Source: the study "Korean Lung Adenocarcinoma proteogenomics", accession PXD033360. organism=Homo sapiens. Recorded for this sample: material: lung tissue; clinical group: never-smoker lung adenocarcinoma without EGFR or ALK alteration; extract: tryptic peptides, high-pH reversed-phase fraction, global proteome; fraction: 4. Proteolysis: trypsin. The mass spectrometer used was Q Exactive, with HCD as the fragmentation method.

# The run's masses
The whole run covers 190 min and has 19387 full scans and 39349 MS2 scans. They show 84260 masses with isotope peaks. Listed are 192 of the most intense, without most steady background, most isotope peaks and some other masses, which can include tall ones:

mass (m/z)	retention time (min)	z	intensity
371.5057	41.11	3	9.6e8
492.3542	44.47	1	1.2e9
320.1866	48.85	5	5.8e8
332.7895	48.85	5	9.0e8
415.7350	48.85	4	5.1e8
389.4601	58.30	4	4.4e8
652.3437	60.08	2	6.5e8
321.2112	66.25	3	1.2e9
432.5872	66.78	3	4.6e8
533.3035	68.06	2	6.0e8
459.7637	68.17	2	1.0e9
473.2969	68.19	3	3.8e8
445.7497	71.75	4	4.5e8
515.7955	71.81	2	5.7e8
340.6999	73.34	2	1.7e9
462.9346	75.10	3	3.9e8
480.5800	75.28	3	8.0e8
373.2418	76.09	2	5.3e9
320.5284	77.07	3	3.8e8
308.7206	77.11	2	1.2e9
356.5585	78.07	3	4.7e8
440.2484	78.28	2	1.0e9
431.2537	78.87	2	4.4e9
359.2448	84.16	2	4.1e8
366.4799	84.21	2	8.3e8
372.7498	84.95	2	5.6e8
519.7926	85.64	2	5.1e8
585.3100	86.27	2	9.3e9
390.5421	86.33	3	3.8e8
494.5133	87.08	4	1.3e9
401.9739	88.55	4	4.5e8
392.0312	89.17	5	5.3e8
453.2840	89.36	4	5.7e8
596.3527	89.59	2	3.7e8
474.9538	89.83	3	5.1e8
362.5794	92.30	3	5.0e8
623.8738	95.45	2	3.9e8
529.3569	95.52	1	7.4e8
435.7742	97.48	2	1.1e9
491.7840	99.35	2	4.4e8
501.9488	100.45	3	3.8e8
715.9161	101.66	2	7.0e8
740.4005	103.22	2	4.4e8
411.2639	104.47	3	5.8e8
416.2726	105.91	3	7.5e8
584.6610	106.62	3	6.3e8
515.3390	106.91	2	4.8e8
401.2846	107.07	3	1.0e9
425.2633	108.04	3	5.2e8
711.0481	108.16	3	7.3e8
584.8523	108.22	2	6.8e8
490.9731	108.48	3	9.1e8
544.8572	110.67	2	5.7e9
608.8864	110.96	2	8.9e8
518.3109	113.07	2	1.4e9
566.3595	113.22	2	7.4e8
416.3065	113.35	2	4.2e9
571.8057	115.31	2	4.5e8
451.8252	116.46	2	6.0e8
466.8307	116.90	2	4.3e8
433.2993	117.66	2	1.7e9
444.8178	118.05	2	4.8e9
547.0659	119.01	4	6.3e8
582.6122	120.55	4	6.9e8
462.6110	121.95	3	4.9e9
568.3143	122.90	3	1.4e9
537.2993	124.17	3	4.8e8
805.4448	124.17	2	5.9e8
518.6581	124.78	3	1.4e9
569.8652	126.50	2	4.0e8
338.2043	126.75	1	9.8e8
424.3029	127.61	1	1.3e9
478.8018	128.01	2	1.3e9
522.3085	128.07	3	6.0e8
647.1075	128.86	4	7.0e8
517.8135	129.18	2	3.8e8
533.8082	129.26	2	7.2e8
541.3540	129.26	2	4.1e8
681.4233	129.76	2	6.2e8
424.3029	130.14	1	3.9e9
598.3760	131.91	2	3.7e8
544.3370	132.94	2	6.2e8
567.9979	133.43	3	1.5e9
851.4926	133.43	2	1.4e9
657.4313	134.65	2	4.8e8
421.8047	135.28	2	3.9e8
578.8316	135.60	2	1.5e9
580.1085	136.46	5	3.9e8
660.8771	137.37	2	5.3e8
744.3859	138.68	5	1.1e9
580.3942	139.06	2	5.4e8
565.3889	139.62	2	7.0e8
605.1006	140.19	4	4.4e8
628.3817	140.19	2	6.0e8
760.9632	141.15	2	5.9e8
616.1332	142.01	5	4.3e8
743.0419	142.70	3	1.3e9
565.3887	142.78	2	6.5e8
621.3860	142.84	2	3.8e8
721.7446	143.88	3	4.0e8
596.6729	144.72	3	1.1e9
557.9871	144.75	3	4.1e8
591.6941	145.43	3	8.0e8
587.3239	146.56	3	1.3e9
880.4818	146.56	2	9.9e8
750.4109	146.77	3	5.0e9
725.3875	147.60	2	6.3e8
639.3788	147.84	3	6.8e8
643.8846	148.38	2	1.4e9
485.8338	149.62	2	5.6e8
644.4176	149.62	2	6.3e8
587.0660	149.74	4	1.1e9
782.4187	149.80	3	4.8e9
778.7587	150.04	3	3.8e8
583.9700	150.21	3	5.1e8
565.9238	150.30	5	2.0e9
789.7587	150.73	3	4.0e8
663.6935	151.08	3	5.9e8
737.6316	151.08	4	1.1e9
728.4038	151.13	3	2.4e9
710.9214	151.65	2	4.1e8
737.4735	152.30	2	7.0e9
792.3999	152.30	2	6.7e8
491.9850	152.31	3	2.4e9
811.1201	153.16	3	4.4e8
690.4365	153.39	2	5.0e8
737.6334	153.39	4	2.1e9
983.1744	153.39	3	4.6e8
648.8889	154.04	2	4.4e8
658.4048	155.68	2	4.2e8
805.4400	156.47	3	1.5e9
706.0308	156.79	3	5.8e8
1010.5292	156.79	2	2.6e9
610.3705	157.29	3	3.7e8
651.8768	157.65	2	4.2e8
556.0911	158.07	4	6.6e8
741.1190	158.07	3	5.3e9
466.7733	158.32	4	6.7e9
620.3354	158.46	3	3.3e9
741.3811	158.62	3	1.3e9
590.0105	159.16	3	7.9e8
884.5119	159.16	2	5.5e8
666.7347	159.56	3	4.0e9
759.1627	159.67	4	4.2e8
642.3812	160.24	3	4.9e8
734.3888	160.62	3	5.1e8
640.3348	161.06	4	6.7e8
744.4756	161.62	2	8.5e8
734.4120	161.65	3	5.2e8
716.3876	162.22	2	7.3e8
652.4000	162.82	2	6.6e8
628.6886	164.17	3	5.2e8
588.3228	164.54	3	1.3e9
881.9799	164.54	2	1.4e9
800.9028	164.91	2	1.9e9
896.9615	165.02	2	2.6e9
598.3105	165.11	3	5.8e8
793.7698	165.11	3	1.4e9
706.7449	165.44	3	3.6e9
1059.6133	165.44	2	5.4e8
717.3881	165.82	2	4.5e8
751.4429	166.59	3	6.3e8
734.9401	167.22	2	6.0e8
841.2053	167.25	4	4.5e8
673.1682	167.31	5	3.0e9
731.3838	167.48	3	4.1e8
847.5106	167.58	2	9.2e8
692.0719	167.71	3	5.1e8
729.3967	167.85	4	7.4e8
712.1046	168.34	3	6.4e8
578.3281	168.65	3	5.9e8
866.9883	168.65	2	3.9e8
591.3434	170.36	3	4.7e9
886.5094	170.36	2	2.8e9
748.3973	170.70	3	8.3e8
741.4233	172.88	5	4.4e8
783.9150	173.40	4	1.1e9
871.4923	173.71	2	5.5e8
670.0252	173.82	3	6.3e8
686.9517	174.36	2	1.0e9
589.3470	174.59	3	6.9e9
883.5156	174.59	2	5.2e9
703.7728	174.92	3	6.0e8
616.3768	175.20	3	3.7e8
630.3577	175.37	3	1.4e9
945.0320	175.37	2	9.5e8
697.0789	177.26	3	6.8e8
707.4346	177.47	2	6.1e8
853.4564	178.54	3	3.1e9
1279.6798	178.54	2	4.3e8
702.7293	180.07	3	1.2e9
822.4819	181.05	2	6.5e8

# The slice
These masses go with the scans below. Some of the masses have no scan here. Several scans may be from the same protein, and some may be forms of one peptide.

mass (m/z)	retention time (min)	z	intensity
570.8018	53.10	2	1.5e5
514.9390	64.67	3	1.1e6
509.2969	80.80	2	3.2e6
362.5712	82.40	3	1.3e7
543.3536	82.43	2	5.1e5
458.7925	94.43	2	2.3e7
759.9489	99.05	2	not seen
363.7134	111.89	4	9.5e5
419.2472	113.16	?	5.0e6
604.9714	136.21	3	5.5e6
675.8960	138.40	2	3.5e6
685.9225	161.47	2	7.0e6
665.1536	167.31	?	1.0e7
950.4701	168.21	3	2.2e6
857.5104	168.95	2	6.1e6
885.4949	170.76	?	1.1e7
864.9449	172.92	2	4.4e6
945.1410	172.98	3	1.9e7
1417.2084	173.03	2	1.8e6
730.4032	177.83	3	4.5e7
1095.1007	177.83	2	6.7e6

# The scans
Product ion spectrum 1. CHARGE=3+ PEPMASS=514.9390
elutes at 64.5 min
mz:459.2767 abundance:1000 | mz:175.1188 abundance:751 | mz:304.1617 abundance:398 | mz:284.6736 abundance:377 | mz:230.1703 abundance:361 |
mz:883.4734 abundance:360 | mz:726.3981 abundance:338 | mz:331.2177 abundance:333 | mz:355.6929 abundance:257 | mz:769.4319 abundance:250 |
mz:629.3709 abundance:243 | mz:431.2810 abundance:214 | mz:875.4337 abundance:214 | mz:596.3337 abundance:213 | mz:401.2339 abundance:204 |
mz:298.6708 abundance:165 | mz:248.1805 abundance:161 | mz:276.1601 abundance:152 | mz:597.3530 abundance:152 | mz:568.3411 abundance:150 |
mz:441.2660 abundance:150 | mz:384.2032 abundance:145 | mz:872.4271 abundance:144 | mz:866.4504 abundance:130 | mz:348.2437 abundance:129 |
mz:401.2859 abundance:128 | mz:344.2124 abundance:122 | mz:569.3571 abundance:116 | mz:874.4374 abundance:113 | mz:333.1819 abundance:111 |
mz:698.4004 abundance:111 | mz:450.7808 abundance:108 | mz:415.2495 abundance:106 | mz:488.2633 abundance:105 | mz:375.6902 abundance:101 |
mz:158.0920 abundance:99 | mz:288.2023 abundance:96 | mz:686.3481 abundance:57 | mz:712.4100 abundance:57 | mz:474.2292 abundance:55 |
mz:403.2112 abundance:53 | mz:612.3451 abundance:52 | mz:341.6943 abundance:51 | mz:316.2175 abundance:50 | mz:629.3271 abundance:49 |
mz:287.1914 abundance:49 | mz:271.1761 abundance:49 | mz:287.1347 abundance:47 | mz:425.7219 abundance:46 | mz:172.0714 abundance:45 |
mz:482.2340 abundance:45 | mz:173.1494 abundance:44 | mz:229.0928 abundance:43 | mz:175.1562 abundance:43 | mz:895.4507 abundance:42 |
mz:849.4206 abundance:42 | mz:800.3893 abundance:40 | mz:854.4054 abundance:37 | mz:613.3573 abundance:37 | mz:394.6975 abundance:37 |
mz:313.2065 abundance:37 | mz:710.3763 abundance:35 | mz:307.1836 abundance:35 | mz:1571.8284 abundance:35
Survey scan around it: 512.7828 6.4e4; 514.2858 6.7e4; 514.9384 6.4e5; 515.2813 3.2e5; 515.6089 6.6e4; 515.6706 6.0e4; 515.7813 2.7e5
Identified fragments: 175.12 y1+ +R, 288.20 y2+ +I, 401.29 y3+ +I, 629.37 y5+ +NN, 331.22 b1+ +[TMT6plex]-T, 459.28 b2+ +Q, 596.33 b3+ +H, 298.67 b3++, 710.38 b4+ +N, 355.69 b4++, 384.20 b5++ +G, 158.09 y1-NH3+, 271.18 y2-NH3+, 612.35 y5-NH3+, 712.41 y6-CH4SO+, 769.43 y7-CH4SO+, 883.47 y8-CH4SO+, 441.27 b2-H2O+, 375.69 b5-NH3++, 431.28 a2+, 568.34 a3+, 172.07 internal NG, 229.09 internal NN, 230.17 intact tag
Likeliest peptide: [TMT6plex]-TQHNGM[Oxidation]NNIIR
Reliability: very high
Competing matches: -
Probable co-eluting peptide: [TMT6plex]-NGPVEER, charge 2, m/z 515.28; its peaks: 304.16 y2+, 401.23 b2+, 597.35 b4+, 629.33 y5+, 686.35 y6+, 726.40 b5+

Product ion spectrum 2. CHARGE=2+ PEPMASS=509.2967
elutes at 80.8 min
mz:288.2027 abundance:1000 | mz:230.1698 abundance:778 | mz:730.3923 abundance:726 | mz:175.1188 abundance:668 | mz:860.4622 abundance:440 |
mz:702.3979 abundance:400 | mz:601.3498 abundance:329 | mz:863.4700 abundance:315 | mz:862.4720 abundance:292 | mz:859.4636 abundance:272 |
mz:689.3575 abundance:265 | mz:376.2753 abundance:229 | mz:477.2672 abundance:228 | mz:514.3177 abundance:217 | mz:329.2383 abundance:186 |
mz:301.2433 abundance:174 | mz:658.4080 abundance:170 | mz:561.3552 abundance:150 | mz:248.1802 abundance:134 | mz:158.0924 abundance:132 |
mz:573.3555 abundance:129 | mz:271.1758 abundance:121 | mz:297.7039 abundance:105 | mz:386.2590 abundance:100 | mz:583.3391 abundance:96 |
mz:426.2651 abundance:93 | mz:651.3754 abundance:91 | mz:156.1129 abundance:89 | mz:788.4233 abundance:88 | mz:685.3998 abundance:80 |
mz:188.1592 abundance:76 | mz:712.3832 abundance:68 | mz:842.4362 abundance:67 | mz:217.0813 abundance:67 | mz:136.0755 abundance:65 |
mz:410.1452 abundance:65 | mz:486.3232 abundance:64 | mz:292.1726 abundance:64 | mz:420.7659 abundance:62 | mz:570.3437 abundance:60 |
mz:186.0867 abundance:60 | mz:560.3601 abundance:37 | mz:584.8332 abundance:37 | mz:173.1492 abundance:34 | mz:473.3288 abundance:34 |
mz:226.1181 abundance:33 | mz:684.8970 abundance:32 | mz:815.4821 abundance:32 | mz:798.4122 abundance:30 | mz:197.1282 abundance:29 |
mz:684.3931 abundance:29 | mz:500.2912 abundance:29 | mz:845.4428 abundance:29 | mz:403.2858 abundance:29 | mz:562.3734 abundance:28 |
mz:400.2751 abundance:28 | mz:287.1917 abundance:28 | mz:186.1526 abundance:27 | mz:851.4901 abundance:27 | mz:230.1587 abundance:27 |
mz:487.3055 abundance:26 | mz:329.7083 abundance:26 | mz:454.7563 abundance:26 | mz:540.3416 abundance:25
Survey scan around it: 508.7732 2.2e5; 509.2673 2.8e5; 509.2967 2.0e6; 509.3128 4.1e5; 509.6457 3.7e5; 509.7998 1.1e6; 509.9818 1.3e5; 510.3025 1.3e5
Identified fragments: 175.12 y1+ +R, 288.20 y2+ +I, 689.36 y6+, 329.24 b1+ +[TMT6plex]-V, 386.26 b2+ +G, 514.32 b3+ +Q, 601.35 b4+ +S, 730.39 b5+ +E, 158.09 y1-NH3+, 271.18 y2-NH3+, 583.34 b4-H2O+, 712.38 b5-H2O+, 301.24 a1+, 486.32 a3+, 573.36 a4+, 702.40 a5+, 500.29 prec-H2O++, 186.09 internal GQ, 217.08 internal SE, 230.17 intact tag
Likeliest peptide: [TMT6plex]-VGQSEIR
Reliability: very high
Competing matches: -

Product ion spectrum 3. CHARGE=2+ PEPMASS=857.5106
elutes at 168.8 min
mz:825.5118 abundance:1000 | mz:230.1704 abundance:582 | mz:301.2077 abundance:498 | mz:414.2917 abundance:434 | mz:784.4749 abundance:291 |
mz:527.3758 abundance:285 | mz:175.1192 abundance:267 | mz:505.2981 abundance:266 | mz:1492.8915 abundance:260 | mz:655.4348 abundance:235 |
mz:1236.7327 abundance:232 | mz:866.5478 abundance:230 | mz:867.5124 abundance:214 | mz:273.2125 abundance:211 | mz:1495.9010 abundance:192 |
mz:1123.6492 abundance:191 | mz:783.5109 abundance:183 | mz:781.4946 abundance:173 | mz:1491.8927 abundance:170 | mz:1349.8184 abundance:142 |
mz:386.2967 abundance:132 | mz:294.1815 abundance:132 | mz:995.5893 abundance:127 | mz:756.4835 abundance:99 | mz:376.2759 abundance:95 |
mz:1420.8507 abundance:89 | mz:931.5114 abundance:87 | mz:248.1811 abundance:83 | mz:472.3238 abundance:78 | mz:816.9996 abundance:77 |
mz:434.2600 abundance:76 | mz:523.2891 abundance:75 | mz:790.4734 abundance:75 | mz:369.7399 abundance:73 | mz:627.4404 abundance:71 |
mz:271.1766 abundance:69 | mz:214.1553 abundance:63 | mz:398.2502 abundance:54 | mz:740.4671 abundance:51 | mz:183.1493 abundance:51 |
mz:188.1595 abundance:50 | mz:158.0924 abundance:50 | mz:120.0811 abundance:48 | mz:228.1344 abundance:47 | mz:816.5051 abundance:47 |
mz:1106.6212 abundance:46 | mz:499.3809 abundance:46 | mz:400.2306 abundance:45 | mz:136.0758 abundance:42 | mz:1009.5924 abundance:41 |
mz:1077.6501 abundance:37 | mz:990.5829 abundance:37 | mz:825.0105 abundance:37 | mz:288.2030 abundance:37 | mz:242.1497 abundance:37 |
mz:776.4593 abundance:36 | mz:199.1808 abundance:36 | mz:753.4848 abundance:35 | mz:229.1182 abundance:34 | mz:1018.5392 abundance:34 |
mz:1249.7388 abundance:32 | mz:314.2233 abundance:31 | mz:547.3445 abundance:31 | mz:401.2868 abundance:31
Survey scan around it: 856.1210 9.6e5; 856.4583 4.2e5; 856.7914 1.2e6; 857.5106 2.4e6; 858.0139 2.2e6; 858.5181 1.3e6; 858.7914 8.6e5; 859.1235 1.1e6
Identified fragments: 175.12 y1+ +R, 288.20 y2+ +L, 401.29 y3+ +L, 472.32 y4+ +A, 783.51 y7+ +PLT, 301.21 b1+ +[TMT6plex]-A, 414.29 b2+ +L, 527.38 b3+ +L, 655.43 b4+ +Q, 784.47 b5+ +E, 931.51 b6+ +M[Oxidation], 158.09 y1-NH3+, 271.18 y2-NH3+, 866.55 y8-CH4SO+, 995.59 y9-CH4SO+, 1236.73 y11-CH4SO+, 1349.82 y12-CH4SO+, 867.51 b6-CH4SO+, 1077.65 b8-CH4SO+, 1123.65 b8-H2O+, 1249.74 b10-CH4SO+, 273.21 a1+, 386.30 a2+, 499.38 a3+, 627.44 a4+, 756.48 a5+, 825.51 prec-CH4SO++, 230.17 intact tag
Likeliest peptide: [TMT6plex]-ALLQEM[Oxidation]PLTALLR
Reliability: very high
Competing matches: -

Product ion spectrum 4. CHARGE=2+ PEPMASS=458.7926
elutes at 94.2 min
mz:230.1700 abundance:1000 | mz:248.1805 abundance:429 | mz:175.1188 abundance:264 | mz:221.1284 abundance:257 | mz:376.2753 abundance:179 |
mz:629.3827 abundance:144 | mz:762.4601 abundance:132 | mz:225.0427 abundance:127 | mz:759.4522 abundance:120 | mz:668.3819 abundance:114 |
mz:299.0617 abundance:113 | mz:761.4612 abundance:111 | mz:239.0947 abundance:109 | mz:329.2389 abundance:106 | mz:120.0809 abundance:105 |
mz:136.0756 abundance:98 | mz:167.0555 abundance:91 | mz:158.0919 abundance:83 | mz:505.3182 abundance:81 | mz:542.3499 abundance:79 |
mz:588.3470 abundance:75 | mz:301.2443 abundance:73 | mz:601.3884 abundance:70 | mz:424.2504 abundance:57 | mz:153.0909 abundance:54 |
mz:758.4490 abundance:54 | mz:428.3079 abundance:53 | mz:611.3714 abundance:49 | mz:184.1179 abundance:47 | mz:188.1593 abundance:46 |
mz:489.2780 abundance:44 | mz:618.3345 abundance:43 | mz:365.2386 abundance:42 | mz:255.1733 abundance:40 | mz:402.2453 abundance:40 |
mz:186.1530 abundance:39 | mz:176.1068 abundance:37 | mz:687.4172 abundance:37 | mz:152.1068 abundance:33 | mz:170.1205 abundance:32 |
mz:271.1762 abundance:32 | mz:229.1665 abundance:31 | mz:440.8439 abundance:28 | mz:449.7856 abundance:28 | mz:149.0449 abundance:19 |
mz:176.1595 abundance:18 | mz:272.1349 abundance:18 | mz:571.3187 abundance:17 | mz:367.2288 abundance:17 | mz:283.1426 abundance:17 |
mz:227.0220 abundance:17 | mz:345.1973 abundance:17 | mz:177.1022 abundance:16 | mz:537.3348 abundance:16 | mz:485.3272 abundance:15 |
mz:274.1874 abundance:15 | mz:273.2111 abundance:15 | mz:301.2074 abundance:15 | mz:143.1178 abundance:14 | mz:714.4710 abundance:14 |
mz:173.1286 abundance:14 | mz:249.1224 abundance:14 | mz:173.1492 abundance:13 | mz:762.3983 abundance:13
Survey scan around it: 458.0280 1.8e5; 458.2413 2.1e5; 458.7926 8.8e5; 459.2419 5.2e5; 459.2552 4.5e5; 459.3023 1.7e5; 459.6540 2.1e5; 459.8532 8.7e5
Identified fragments: 175.12 y1+ +R, 489.28 y5+, 588.35 y6+ +V, 329.24 b1+ +[TMT6plex]-V, 428.31 b2+ +V, 485.33 b3+ +G, 542.35 b4+ +G, 629.38 b5+ +S, 158.09 y1-NH3+, 271.18 y2-NH3+, 571.32 y6-NH3+, 611.37 b5-H2O+, 301.24 a1+, 601.39 a5+, 449.79 prec-H2O++, 230.17 intact tag
Likeliest peptide: [TMT6plex]-VVGGSLR
Reliability: very high
Competing matches: -

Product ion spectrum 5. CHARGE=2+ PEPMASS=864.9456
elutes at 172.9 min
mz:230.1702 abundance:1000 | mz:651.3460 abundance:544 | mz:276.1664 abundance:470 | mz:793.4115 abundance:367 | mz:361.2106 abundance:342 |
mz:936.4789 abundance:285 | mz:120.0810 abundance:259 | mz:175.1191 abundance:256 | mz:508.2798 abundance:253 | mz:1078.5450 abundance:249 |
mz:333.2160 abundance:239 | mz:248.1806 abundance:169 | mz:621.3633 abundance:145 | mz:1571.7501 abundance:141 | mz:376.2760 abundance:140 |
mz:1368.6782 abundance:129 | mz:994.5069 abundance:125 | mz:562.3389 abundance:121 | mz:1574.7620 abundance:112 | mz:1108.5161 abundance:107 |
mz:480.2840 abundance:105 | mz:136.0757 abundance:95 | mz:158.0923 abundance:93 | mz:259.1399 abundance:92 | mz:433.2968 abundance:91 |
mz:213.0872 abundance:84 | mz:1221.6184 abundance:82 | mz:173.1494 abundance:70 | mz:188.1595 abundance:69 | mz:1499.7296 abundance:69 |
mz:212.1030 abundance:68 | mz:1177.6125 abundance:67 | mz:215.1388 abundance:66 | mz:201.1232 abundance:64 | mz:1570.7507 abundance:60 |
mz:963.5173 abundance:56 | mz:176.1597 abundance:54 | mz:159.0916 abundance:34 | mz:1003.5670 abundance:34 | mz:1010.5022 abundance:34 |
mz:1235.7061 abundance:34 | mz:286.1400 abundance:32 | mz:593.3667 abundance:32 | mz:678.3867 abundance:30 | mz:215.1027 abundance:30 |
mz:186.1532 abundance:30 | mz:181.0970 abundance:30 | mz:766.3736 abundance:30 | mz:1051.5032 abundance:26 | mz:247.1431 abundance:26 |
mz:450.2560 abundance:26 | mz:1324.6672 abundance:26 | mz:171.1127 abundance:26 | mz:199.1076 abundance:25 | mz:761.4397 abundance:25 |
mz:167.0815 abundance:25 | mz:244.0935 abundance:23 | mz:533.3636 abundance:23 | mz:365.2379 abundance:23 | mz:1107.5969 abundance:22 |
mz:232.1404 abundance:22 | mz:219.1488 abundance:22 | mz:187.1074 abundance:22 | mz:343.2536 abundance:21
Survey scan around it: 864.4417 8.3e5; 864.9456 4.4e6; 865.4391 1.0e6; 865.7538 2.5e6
Identified fragments: 175.12 y1+ +R, 276.17 y2+ +T, 651.35 y5+ +VFE, 766.37 y6+ +D, 936.48 y8+ +AV, 1051.50 y9+ +D, 1221.62 y11+ +LG, 1368.68 y12+ +F, 361.21 b1+ +[TMT6plex]-M, 508.28 b2+ +F, 621.36 b3+ +L, 678.39 b4+ +G, 793.41 b5+ +D, 963.52 b7+ +AV, 1078.55 b8+ +D, 1177.61 b9+ +V, 158.09 y1-NH3+, 259.14 y2-NH3+, 333.22 a1+, 480.28 a2+, 593.37 a3+, 171.11 internal LG, 187.11 internal VD-CO, 215.10 internal VD, 219.15 internal VF-CO, 244.09 internal GDA, 247.14 internal VF, 286.14 internal LGD, 120.08 Imm-F, 230.17 intact tag
Likeliest peptide: [TMT6plex]-MFLGDAVDVFETR
Reliability: very high
Competing matches: -

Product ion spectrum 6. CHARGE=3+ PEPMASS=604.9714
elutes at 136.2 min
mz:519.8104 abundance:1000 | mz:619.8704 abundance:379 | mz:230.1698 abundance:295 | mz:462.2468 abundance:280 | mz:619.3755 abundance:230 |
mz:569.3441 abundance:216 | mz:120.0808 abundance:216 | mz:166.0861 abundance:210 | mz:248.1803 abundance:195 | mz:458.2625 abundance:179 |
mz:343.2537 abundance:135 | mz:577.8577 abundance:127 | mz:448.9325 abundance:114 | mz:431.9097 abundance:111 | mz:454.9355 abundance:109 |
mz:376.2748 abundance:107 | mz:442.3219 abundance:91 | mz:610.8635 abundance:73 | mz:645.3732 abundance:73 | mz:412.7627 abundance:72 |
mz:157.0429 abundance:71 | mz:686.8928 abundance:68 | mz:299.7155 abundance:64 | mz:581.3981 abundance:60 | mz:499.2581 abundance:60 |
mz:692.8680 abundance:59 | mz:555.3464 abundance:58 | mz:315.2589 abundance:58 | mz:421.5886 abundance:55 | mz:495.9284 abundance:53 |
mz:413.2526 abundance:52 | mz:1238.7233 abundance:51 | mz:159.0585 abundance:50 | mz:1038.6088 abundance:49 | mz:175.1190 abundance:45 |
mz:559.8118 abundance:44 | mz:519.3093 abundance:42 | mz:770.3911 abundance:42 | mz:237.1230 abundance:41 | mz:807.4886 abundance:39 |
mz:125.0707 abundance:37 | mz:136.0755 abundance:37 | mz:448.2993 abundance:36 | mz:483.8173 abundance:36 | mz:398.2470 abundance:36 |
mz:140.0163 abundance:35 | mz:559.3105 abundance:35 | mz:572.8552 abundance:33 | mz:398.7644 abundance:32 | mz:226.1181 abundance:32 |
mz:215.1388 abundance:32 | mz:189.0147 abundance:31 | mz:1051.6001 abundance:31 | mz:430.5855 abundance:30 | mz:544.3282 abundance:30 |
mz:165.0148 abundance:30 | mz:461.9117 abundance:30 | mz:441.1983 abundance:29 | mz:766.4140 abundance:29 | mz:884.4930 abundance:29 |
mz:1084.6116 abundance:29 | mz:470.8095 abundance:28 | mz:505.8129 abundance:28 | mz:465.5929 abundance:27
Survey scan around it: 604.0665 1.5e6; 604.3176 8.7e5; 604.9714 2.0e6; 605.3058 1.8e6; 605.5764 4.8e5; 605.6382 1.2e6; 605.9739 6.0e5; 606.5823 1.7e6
Identified fragments: -
Likeliest peptide: unassigned

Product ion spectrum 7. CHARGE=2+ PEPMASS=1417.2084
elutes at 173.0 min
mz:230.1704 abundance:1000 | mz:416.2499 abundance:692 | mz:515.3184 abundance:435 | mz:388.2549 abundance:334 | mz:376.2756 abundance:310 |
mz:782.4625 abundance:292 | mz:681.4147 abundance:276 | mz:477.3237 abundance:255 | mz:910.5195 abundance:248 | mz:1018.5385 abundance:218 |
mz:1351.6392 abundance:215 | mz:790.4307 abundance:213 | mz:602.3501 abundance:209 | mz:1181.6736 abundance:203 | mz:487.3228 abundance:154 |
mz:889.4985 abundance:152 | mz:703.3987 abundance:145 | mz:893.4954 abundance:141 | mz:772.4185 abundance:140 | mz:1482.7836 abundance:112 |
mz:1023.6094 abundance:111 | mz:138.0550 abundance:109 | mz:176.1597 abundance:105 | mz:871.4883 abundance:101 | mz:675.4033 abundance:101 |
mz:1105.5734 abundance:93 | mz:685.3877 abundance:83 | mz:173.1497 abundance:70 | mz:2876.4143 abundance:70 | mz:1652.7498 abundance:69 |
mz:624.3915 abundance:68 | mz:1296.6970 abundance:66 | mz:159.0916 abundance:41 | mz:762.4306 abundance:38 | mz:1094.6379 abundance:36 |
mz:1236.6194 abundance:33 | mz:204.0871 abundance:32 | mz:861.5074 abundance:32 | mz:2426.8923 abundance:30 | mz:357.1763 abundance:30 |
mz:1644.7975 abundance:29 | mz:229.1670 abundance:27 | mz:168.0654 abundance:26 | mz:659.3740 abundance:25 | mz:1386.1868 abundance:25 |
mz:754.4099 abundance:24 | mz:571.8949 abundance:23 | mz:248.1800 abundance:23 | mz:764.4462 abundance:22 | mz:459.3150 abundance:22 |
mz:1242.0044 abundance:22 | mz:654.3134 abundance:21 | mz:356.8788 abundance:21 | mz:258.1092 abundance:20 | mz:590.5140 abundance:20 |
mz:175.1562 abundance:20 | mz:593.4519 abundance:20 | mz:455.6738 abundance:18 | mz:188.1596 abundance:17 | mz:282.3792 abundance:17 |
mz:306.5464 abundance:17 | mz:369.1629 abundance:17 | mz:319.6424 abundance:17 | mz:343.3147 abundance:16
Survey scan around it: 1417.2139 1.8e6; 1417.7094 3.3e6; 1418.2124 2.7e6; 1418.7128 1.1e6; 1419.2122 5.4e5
Identified fragments: 376.28 y1+ +K[TMT6plex], 477.32 y2+ +T, 624.39 y3+ +F, 681.41 y4+ +G, 782.46 y5+ +T, 910.52 y6+ +Q, 1023.61 y7+ +I, 1094.64 y8+ +A, 1181.67 y9+ +S, 1296.70 y10+ +D, 1482.78 y11+ +W, 416.25 b1+ +[TMT6plex]-W, 515.32 b2+ +V, 602.35 b3+ +S, 703.40 b4+ +T, 790.43 b5+ +S, 889.50 b6+ +V, 1018.54 b7+ +E, 1105.57 b8+ +S, 1236.62 b9+ +M, 1351.64 b10+ +D, 1652.75 b12+ +WD, 459.32 y2-H2O+, 764.45 y5-H2O+, 893.50 y6-NH3+, 685.39 b4-H2O+, 772.42 b5-H2O+, 871.49 b6-H2O+, 388.25 a1+, 487.32 a2+, 675.40 a4+, 762.43 a5+, 861.51 a6+, 159.09 Imm-W, 230.17 intact tag
Likeliest peptide: [TMT6plex]-WVSTSVESMDWDSAIQTGFTK[TMT6plex]
Reliability: very high
Competing matches: -

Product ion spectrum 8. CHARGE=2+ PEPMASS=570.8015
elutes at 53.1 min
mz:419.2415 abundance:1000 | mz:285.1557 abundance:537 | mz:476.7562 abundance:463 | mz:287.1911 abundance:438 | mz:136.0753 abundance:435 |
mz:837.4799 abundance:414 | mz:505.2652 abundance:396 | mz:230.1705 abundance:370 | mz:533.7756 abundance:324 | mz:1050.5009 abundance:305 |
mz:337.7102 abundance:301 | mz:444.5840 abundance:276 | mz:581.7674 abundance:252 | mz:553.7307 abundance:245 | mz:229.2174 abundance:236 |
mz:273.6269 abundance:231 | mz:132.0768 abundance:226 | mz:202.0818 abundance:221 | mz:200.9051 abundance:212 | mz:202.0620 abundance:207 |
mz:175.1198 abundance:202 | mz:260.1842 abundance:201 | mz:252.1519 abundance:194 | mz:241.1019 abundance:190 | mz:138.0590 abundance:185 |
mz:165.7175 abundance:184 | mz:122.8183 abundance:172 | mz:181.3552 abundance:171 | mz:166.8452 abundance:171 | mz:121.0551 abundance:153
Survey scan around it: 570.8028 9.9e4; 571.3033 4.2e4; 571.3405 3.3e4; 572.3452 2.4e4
Identified fragments: -
Likeliest peptide: unassigned

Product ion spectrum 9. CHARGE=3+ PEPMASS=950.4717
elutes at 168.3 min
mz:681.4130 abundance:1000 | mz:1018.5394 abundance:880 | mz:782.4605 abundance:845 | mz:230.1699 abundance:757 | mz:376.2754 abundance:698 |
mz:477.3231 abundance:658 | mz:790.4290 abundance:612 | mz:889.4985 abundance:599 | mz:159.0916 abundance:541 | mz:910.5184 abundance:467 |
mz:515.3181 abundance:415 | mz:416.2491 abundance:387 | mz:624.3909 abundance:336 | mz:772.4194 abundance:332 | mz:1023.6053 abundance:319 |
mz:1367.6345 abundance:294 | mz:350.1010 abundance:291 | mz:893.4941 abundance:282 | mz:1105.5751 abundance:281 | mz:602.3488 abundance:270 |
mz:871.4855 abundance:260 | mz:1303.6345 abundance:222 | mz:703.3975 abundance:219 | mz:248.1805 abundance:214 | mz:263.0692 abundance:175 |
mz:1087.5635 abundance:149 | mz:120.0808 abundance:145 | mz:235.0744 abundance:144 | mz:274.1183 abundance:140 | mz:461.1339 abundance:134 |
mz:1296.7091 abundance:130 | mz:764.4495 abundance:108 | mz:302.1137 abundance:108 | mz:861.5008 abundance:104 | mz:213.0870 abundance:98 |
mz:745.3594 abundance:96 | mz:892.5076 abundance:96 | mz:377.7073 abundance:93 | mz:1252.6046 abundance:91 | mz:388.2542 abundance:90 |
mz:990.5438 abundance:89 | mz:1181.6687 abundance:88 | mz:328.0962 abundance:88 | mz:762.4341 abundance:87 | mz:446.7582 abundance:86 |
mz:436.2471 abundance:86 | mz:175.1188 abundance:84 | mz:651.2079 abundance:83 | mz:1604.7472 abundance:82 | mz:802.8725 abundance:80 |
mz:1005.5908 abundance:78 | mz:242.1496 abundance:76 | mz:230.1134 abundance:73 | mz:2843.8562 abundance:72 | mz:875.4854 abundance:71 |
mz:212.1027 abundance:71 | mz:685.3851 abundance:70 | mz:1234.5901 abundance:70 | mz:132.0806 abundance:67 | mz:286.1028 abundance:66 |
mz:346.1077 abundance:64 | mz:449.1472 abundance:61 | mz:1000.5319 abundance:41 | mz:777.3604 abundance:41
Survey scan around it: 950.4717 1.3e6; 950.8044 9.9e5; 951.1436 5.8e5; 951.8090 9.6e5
Against scan 7, the neutral mass is about 15.99 Da heavier. The peaks in common include scan 7's y2+, y3+, y4+, y5+, y6+, y7+, y9+ and y10+. Moved by the same mass: that scan's b9+ to 1252.60, b10+ to 1367.63.
Identified fragments: 376.28 y1+ +K[TMT6plex], 477.32 y2+ +T, 624.39 y3+ +F, 681.41 y4+ +G, 782.46 y5+ +T, 910.52 y6+ +Q, 1023.61 y7+ +I, 1181.67 y9+ +SA, 1296.71 y10+ +D, 416.25 b1+ +[TMT6plex]-W, 515.32 b2+ +V, 602.35 b3+ +S, 703.40 b4+ +T, 790.43 b5+ +S, 889.50 b6+ +V, 1018.54 b7+ +E, 1105.58 b8+ +S, 1252.60 b9+ +M[Oxidation], 1367.63 b10+ +D, 764.45 y5-H2O+, 892.51 y6-H2O+, 893.49 y6-NH3+, 446.76 y6-H2O++, 1005.59 y7-H2O+, 685.39 b4-H2O+, 772.42 b5-H2O+, 871.49 b6-H2O+, 1000.53 b7-H2O+, 1087.56 b8-H2O+, 1234.59 b9-H2O+, 1303.63 b10-CH4SO+, 1604.75 b12-CH4SO+, 388.25 a1+, 762.43 a5+, 861.50 a6+, 990.54 a7+, 212.10 internal QT-H2O, 230.11 internal QT, 235.07 internal SM[Oxidation], 242.15 internal IQ, 263.07 internal M[Oxidation]D, 274.12 internal DW-CO, 302.11 internal DW, 350.10 internal SM[Oxidation]D, 449.15 internal M[Oxidation]DW, 120.08 Imm-F, 159.09 Imm-W, 230.17 intact tag
Likeliest peptide: [TMT6plex]-WVSTSVESM[Oxidation]DWDSAIQTGFTK[TMT6plex]
Reliability: very high
Competing matches: -

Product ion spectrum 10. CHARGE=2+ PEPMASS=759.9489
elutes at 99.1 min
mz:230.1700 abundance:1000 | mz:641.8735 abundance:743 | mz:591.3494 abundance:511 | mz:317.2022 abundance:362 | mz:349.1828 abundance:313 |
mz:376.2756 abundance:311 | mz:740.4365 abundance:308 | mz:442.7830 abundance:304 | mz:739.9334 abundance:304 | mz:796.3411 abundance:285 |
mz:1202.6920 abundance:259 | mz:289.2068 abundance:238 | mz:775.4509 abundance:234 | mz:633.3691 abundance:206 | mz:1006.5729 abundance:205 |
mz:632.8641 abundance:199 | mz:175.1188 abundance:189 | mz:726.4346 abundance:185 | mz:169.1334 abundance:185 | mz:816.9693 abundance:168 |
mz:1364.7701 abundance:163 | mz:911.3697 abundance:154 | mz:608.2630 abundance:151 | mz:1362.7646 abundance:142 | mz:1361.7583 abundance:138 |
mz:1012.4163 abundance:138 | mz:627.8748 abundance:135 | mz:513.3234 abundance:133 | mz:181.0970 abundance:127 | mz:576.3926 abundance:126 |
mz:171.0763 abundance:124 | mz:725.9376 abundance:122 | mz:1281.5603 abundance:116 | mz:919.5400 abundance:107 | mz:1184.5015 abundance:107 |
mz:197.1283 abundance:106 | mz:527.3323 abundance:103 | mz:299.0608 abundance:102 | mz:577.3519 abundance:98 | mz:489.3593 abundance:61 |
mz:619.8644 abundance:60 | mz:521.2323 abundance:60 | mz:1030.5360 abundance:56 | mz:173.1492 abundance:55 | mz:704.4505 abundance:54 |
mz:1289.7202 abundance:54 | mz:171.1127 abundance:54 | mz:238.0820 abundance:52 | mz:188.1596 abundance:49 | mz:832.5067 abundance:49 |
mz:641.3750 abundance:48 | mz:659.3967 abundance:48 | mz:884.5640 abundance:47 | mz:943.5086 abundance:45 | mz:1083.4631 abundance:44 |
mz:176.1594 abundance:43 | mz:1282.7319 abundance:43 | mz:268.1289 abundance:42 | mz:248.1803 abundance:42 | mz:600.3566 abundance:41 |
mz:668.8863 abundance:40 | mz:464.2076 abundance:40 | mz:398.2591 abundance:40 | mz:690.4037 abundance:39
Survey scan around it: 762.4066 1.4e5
Identified fragments: 376.28 y1+ +K[TMT6plex], 489.36 y2+ +L, 576.39 y3+ +S, 704.45 y4+ +Q, 832.51 y5+ +Q, 919.54 y6+ +S, 1006.57 y7+ +S, 1202.69 y9+ +PV, 317.20 b1+ +[TMT6plex]-S, 513.32 b3+ +PV, 600.36 b4+ +S, 943.51 b7+ +SQQ, 1030.54 b8+ +S, 289.21 a1+, 230.17 intact tag
Likeliest peptide: [TMT6plex]-SPVSSQQSLK[TMT6plex]
Reliability: very high
Competing matches: -

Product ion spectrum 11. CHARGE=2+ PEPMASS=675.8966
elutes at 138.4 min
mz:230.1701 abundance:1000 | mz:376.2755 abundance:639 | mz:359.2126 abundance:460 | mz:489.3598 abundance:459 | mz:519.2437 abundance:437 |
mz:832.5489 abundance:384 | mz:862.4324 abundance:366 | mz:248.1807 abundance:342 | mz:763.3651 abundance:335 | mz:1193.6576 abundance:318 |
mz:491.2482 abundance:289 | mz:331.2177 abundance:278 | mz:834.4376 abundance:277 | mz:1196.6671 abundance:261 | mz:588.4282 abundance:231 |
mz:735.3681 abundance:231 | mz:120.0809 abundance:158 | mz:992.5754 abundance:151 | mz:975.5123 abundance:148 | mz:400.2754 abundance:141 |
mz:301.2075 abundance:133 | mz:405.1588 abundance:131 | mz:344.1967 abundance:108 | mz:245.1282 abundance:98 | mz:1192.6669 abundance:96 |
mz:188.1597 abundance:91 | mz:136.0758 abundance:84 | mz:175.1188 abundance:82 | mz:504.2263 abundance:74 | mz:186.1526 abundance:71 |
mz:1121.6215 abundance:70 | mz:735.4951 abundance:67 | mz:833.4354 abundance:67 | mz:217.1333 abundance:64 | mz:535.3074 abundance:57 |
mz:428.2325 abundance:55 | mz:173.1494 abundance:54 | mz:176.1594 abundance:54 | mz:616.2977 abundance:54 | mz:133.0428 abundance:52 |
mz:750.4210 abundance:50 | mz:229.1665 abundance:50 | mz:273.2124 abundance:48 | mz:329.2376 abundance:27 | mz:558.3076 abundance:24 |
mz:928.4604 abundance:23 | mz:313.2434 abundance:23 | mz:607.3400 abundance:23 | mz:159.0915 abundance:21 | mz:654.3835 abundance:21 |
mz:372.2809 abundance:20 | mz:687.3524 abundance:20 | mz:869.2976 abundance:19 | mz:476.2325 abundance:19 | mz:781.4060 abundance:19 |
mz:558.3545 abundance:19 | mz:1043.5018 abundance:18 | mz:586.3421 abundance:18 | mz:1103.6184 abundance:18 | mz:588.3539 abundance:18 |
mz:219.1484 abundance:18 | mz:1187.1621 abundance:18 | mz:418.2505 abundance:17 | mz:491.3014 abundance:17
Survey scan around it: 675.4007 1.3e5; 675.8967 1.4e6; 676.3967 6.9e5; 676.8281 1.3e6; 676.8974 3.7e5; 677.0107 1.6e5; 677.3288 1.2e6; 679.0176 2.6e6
Identified fragments: 376.28 y1+ +K[TMT6plex], 489.36 y2+ +I, 588.43 y3+ +V, 735.50 y4+ +F, 832.55 y5+ +P, 992.58 y6+ +C[Carbamidomethyl], 359.21 b1+ +[TMT6plex]-E, 519.24 b2+ +C[Carbamidomethyl], 616.30 b3+ +P, 763.37 b4+ +F, 862.43 b5+ +V, 975.51 b6+ +I, 331.22 a1+, 491.25 a2+, 735.37 a4+, 834.44 a5+, 217.13 internal PF-CO, 245.13 internal PF, 344.20 internal PFV, 405.16 internal C[Carbamidomethyl]PF, 504.23 internal C[Carbamidomethyl]PFV, 120.08 Imm-F, 133.04 Imm-C(cam), 230.17 intact tag
Likeliest peptide: [TMT6plex]-EC[Carbamidomethyl]PFVIK[TMT6plex]
Reliability: very high
Competing matches: -

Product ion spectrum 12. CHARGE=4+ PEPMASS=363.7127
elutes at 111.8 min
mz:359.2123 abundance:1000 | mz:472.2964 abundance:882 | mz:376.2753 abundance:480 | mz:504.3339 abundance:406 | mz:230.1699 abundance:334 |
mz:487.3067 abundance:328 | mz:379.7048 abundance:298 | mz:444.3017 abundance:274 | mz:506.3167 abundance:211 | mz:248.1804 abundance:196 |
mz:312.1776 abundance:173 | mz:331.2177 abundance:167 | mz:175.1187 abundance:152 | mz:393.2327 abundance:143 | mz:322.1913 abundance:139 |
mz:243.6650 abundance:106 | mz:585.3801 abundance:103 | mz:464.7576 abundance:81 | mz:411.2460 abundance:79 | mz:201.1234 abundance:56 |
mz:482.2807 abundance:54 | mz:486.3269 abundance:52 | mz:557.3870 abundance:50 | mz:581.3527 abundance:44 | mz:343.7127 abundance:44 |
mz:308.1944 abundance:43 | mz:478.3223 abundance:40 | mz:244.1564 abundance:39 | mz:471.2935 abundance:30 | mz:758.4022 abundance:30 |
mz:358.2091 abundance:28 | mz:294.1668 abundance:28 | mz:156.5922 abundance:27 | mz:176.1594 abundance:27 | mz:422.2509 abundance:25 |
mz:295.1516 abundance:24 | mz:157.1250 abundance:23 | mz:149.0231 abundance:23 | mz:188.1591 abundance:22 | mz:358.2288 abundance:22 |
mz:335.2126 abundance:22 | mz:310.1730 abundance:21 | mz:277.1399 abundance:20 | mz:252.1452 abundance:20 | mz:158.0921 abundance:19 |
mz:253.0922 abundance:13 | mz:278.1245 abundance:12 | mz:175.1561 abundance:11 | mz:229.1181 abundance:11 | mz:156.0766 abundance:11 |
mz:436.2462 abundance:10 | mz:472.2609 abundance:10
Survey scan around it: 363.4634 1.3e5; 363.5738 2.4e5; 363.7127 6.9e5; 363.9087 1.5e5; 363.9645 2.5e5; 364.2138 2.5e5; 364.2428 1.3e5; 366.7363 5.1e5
Identified fragments: 175.12 y1+ +R, 312.18 y2+ +H, 156.59 y2++, 411.25 y3+ +V, 581.35 y5+ +GI, 393.23 b1+ +[TMT6plex]-Y, 506.32 b2+ +L, 322.19 b3++ +H, 758.40 b4+ +D, 379.70 b4++, 436.25 b5++ +L, 464.76 b6++ +G, 158.09 y1-NH3+, 294.17 y2-H2O+, 295.15 y2-NH3+, 478.32 a2+, 359.21 prec-H2O++++, 230.17 intact tag
Likeliest peptide: [TMT6plex]-YLHDLGIVHR
Reliability: very high
Competing matches: -

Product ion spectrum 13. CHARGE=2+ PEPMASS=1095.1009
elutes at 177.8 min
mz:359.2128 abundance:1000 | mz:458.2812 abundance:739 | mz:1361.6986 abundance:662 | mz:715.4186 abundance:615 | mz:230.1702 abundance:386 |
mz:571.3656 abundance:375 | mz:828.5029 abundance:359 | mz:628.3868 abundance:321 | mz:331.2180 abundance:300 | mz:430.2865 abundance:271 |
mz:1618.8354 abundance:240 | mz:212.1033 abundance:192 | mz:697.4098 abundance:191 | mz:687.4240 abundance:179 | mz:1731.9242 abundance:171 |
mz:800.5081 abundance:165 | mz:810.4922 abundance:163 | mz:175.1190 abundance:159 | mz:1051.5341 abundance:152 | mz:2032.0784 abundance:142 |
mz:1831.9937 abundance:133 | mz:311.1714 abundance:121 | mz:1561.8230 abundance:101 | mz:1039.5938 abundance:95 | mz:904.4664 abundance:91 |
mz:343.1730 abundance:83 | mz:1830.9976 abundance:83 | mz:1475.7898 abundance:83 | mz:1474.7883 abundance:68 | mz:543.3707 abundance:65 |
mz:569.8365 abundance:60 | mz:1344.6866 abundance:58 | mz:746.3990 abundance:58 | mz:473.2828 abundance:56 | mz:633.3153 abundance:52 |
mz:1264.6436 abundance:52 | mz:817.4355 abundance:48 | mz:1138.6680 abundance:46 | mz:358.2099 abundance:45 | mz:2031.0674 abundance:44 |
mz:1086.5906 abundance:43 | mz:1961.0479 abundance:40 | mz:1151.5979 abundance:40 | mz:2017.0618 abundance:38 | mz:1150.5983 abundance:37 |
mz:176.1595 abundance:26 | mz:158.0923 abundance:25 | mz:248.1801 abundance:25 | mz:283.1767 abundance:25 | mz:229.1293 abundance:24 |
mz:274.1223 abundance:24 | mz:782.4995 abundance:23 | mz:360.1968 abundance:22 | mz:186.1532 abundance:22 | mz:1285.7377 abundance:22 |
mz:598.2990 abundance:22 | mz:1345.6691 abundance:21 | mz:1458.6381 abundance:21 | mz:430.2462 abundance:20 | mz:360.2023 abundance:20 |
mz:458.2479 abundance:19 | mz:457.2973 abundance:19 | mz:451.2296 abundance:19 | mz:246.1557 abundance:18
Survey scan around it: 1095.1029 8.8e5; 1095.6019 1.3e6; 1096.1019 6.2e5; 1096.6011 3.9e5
Identified fragments: 175.12 y1+ +R, 246.16 y2+ +A, 360.20 y3+ +N, 473.28 y4+ +L, 633.32 y5+ +C[Carbamidomethyl], 746.40 y6+ +L, 817.44 y7+ +A, 904.47 y8+ +S, 1051.53 y9+ +F, 1150.60 y10+ +V, 1264.64 y11+ +N, 1361.70 y12+ +P, 1474.79 y13+ +L, 1561.82 y14+ +S, 1618.84 y15+ +G, 1731.92 y16+ +L, 1831.00 y17+ +V, 359.21 b1+ +[TMT6plex]-E, 458.28 b2+ +V, 571.37 b3+ +L, 628.39 b4+ +G, 715.42 b5+ +S, 828.50 b6+ +L, 1039.59 b8+ +PN, 1138.67 b9+ +V, 1285.74 b10+ +F, 158.09 y1-NH3+, 229.13 y2-NH3+, 343.17 y3-NH3+, 697.41 b5-H2O+, 810.49 b6-H2O+, 331.22 a1+, 430.29 a2+, 543.37 a3+, 687.42 a5+, 800.51 a6+, 1086.59 prec-NH3++, 212.10 internal PN, 274.12 internal LC[Carbamidomethyl], 311.17 internal PNV, 230.17 intact tag, 1151.60 y10+ isotope, 1475.79 y13+ isotope, 1831.99 y17+ isotope
Likeliest peptide: [TMT6plex]-EVLGSLPNVFSALC[Carbamidomethyl]LNAR
Reliability: very high
Competing matches: -

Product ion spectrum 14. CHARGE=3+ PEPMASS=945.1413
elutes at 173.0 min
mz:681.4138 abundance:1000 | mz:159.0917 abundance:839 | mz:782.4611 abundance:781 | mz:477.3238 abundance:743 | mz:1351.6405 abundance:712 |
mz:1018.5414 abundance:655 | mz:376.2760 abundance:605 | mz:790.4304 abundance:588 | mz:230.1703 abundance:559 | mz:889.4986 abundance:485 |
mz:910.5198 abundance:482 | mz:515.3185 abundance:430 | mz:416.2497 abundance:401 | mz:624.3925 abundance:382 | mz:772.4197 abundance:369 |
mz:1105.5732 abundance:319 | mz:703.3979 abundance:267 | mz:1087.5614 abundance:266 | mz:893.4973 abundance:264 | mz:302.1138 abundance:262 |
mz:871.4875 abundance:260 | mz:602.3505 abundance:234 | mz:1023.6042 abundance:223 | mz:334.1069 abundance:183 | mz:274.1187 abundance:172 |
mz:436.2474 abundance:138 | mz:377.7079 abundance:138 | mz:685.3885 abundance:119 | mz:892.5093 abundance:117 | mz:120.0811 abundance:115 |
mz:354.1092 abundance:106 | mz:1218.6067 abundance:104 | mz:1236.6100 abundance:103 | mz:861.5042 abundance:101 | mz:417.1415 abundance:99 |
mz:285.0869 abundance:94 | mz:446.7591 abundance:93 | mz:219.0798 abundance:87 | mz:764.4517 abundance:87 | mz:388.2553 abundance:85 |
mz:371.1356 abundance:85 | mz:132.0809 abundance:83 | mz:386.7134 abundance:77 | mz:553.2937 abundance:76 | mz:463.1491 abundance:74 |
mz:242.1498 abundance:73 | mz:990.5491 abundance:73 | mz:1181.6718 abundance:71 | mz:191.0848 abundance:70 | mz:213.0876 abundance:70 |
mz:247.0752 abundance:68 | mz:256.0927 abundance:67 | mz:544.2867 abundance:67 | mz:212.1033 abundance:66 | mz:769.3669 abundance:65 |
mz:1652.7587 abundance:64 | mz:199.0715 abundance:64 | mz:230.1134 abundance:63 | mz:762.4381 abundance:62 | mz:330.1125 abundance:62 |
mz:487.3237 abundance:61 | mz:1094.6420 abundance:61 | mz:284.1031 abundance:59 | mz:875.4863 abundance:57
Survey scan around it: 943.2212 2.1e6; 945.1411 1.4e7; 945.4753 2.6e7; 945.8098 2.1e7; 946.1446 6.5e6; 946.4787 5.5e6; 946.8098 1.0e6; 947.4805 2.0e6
Same neutral mass as scan 7, in a different charge state and at about the same time. The peaks in common include that scan's y2+, y3+, y4+, y5+, y6+, y7+, y8+ and y9+.
Identified fragments: 376.28 y1+ +K[TMT6plex], 477.32 y2+ +T, 624.39 y3+ +F, 681.41 y4+ +G, 782.46 y5+ +T, 910.52 y6+ +Q, 1023.60 y7+ +I, 1094.64 y8+ +A, 1181.67 y9+ +S, 416.25 b1+ +[TMT6plex]-W, 515.32 b2+ +V, 602.35 b3+ +S, 703.40 b4+ +T, 790.43 b5+ +S, 889.50 b6+ +V, 1018.54 b7+ +E, 1105.57 b8+ +S, 1236.61 b9+ +M, 1351.64 b10+ +D, 1652.76 b12+ +WD, 764.45 y5-H2O+, 892.51 y6-H2O+, 893.50 y6-NH3+, 446.76 y6-H2O++, 685.39 b4-H2O+, 772.42 b5-H2O+, 871.49 b6-H2O+, 1087.56 b8-H2O+, 1218.61 b9-H2O+, 388.26 a1+, 487.32 a2+, 762.44 a5+, 861.50 a6+, 990.55 a7+, 191.08 internal SM-CO, 212.10 internal QT-H2O, 219.08 internal SM, 230.11 internal QT, 242.15 internal IQ, 247.08 internal MD, 274.12 internal DW-CO, 302.11 internal DW, 334.11 internal SMD, 417.14 internal DWD, 463.15 internal ESMD, 120.08 Imm-F, 159.09 Imm-W, 230.17 intact tag
Likeliest peptide: [TMT6plex]-WVSTSVESMDWDSAIQTGFTK[TMT6plex]
Reliability: very high
Competing matches: -

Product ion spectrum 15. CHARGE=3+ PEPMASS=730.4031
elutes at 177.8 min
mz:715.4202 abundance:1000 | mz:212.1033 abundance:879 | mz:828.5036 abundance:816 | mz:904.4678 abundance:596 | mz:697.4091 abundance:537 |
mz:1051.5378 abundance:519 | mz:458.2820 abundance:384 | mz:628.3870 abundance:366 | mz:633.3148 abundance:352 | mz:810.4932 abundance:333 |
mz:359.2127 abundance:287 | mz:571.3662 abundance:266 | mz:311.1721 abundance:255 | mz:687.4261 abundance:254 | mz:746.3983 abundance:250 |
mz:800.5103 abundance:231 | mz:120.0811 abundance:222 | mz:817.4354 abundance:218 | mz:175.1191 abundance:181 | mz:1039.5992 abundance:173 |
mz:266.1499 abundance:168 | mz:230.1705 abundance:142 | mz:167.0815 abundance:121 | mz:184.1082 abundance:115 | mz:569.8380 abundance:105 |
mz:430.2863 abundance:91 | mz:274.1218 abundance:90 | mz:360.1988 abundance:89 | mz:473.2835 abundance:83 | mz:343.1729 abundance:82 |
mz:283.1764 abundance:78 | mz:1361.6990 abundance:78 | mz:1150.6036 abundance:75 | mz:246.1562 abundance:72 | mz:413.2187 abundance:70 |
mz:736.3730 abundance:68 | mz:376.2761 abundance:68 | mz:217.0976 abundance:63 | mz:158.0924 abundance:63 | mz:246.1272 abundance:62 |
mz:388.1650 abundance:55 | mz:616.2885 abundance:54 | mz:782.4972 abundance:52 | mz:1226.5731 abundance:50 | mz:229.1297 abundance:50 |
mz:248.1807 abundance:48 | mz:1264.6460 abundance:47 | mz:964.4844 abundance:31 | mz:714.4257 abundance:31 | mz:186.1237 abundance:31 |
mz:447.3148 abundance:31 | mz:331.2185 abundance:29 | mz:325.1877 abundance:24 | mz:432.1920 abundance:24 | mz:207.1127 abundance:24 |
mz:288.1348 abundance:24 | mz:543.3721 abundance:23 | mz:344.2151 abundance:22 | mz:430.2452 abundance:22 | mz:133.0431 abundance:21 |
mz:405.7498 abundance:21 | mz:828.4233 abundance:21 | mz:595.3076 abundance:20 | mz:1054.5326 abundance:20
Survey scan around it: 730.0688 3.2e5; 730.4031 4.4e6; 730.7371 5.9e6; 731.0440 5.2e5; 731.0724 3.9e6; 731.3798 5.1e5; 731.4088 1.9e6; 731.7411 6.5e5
The same neutral mass as scan 13, at another charge and at about the same time. The peaks in common include that scan's y5+, y6+, y7+, y8+, y9+, y10+, y11+ and y12+.
Identified fragments: 175.12 y1+ +R, 246.16 y2+ +A, 360.20 y3+ +N, 473.28 y4+ +L, 633.31 y5+ +C[Carbamidomethyl], 746.40 y6+ +L, 817.44 y7+ +A, 904.47 y8+ +S, 1051.54 y9+ +F, 1150.60 y10+ +V, 1264.65 y11+ +N, 1361.70 y12+ +P, 359.21 b1+ +[TMT6plex]-E, 458.28 b2+ +V, 571.37 b3+ +L, 628.39 b4+ +G, 715.42 b5+ +S, 828.50 b6+ +L, 1039.60 b8+ +PN, 158.09 y1-NH3+, 229.13 y2-NH3+, 343.17 y3-NH3+, 616.29 y5-NH3+, 697.41 b5-H2O+, 810.49 b6-H2O+, 331.22 a1+, 430.29 a2+, 543.37 a3+, 687.43 a5+, 800.51 a6+, 184.11 internal PN-CO, 212.10 internal PN, 246.13 internal LC[Carbamidomethyl]-CO, 274.12 internal LC[Carbamidomethyl], 311.17 internal PNV, 325.19 internal LPN, 388.17 internal C[Carbamidomethyl]LN, 432.19 internal SALC[Carbamidomethyl], 120.08 Imm-F, 133.04 Imm-C(cam), 230.17 intact tag
Likeliest peptide: [TMT6plex]-EVLGSLPNVFSALC[Carbamidomethyl]LNAR
Reliability: very high
Competing matches: -

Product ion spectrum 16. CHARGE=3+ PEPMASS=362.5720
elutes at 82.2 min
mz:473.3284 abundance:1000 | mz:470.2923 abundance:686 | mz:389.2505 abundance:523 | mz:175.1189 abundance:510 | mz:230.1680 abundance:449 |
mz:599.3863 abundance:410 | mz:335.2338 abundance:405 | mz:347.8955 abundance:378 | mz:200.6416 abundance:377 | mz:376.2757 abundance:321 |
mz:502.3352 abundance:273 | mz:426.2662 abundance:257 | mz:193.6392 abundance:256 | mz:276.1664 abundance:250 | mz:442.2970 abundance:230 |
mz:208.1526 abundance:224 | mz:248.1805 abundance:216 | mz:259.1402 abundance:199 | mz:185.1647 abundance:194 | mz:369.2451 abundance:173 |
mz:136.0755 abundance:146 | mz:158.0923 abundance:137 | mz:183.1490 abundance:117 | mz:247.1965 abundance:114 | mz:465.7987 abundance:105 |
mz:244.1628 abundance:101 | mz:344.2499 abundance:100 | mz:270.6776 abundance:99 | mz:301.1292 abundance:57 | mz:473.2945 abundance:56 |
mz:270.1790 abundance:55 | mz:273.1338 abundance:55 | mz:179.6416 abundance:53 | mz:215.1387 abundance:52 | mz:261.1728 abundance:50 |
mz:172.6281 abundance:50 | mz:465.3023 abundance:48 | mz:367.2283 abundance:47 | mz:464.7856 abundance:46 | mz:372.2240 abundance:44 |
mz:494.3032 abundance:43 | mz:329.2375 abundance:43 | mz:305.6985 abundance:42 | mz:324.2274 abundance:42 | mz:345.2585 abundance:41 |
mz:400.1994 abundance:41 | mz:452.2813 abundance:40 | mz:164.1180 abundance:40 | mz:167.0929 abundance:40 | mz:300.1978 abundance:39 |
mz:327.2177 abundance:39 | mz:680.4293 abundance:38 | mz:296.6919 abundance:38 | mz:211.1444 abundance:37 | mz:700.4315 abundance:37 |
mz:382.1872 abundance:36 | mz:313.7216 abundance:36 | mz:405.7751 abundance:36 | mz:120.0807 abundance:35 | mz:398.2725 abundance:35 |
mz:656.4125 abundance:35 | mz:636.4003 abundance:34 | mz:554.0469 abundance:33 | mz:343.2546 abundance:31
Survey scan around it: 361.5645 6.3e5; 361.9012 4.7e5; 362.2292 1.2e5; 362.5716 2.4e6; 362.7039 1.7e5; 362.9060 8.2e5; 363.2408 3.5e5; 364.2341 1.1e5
Identified fragments: 175.12 y1+ +R, 276.17 y2+ +T, 389.25 y3+ +L, 502.34 y4+ +L, 599.39 y5+ +P, 300.20 y5++, 700.43 y6+ +T, 193.64 b1++ +[TMT6plex]-R, 244.16 b2++ +T, 405.78 b5++ +PLL, 158.09 y1-NH3+, 259.14 y2-NH3+, 372.22 y3-NH3+, 470.29 b2-NH3+, 680.43 b4-NH3+, 324.23 internal PLL, 230.17 intact tag
Likeliest peptide: [TMT6plex]-RTPLLTR
Reliability: very high
Competing matches: -

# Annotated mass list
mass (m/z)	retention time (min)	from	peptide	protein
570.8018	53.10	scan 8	not assigned	-
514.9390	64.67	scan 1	[TMT6plex]-TQHNGM[Oxidation]NNIIR	HUWE1
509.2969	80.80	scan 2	[TMT6plex]-VGQSEIR	HUWE1
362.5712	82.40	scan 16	[TMT6plex]-RTPLLTR	HUWE1
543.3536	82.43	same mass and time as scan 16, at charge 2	[TMT6plex]-RTPLLTR	HUWE1
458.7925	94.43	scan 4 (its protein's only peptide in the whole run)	[TMT6plex]-VVGGSLR	PTPN1 (rests on one peptide)
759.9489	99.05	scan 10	[TMT6plex]-SPVSSQQSLK[TMT6plex]	GCC2
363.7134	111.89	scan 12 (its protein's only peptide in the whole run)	[TMT6plex]-YLHDLGIVHR	CAMK1 (rests on one peptide)
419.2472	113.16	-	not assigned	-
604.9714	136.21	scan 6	not assigned	-
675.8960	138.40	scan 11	[TMT6plex]-EC[Carbamidomethyl]PFVIK[TMT6plex]	HUWE1
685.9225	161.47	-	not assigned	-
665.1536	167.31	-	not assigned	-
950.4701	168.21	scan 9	[TMT6plex]-WVSTSVESM[Oxidation]DWDSAIQTGFTK[TMT6plex]	HEBP2
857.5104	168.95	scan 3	[TMT6plex]-ALLQEM[Oxidation]PLTALLR	RO60
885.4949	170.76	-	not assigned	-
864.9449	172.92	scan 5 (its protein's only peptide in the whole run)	[TMT6plex]-MFLGDAVDVFETR	NUP58 (rests on one peptide)
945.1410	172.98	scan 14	[TMT6plex]-WVSTSVESMDWDSAIQTGFTK[TMT6plex]	HEBP2
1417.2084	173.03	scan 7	[TMT6plex]-WVSTSVESMDWDSAIQTGFTK[TMT6plex]	HEBP2
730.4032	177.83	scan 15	[TMT6plex]-EVLGSLPNVFSALC[Carbamidomethyl]LNAR	HUWE1
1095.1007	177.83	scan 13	[TMT6plex]-EVLGSLPNVFSALC[Carbamidomethyl]LNAR	HUWE1

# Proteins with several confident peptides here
- Scans 1, 2, 11, 13, 15 and 16: 5 peptides of E3 ubiquitin-protein ligase HUWE1 (HUWE1, Q7Z6Z7). These scans cover residues 156-162, 470-476, 599-616, 912-918 and 2204-2214 of its 4374 residues.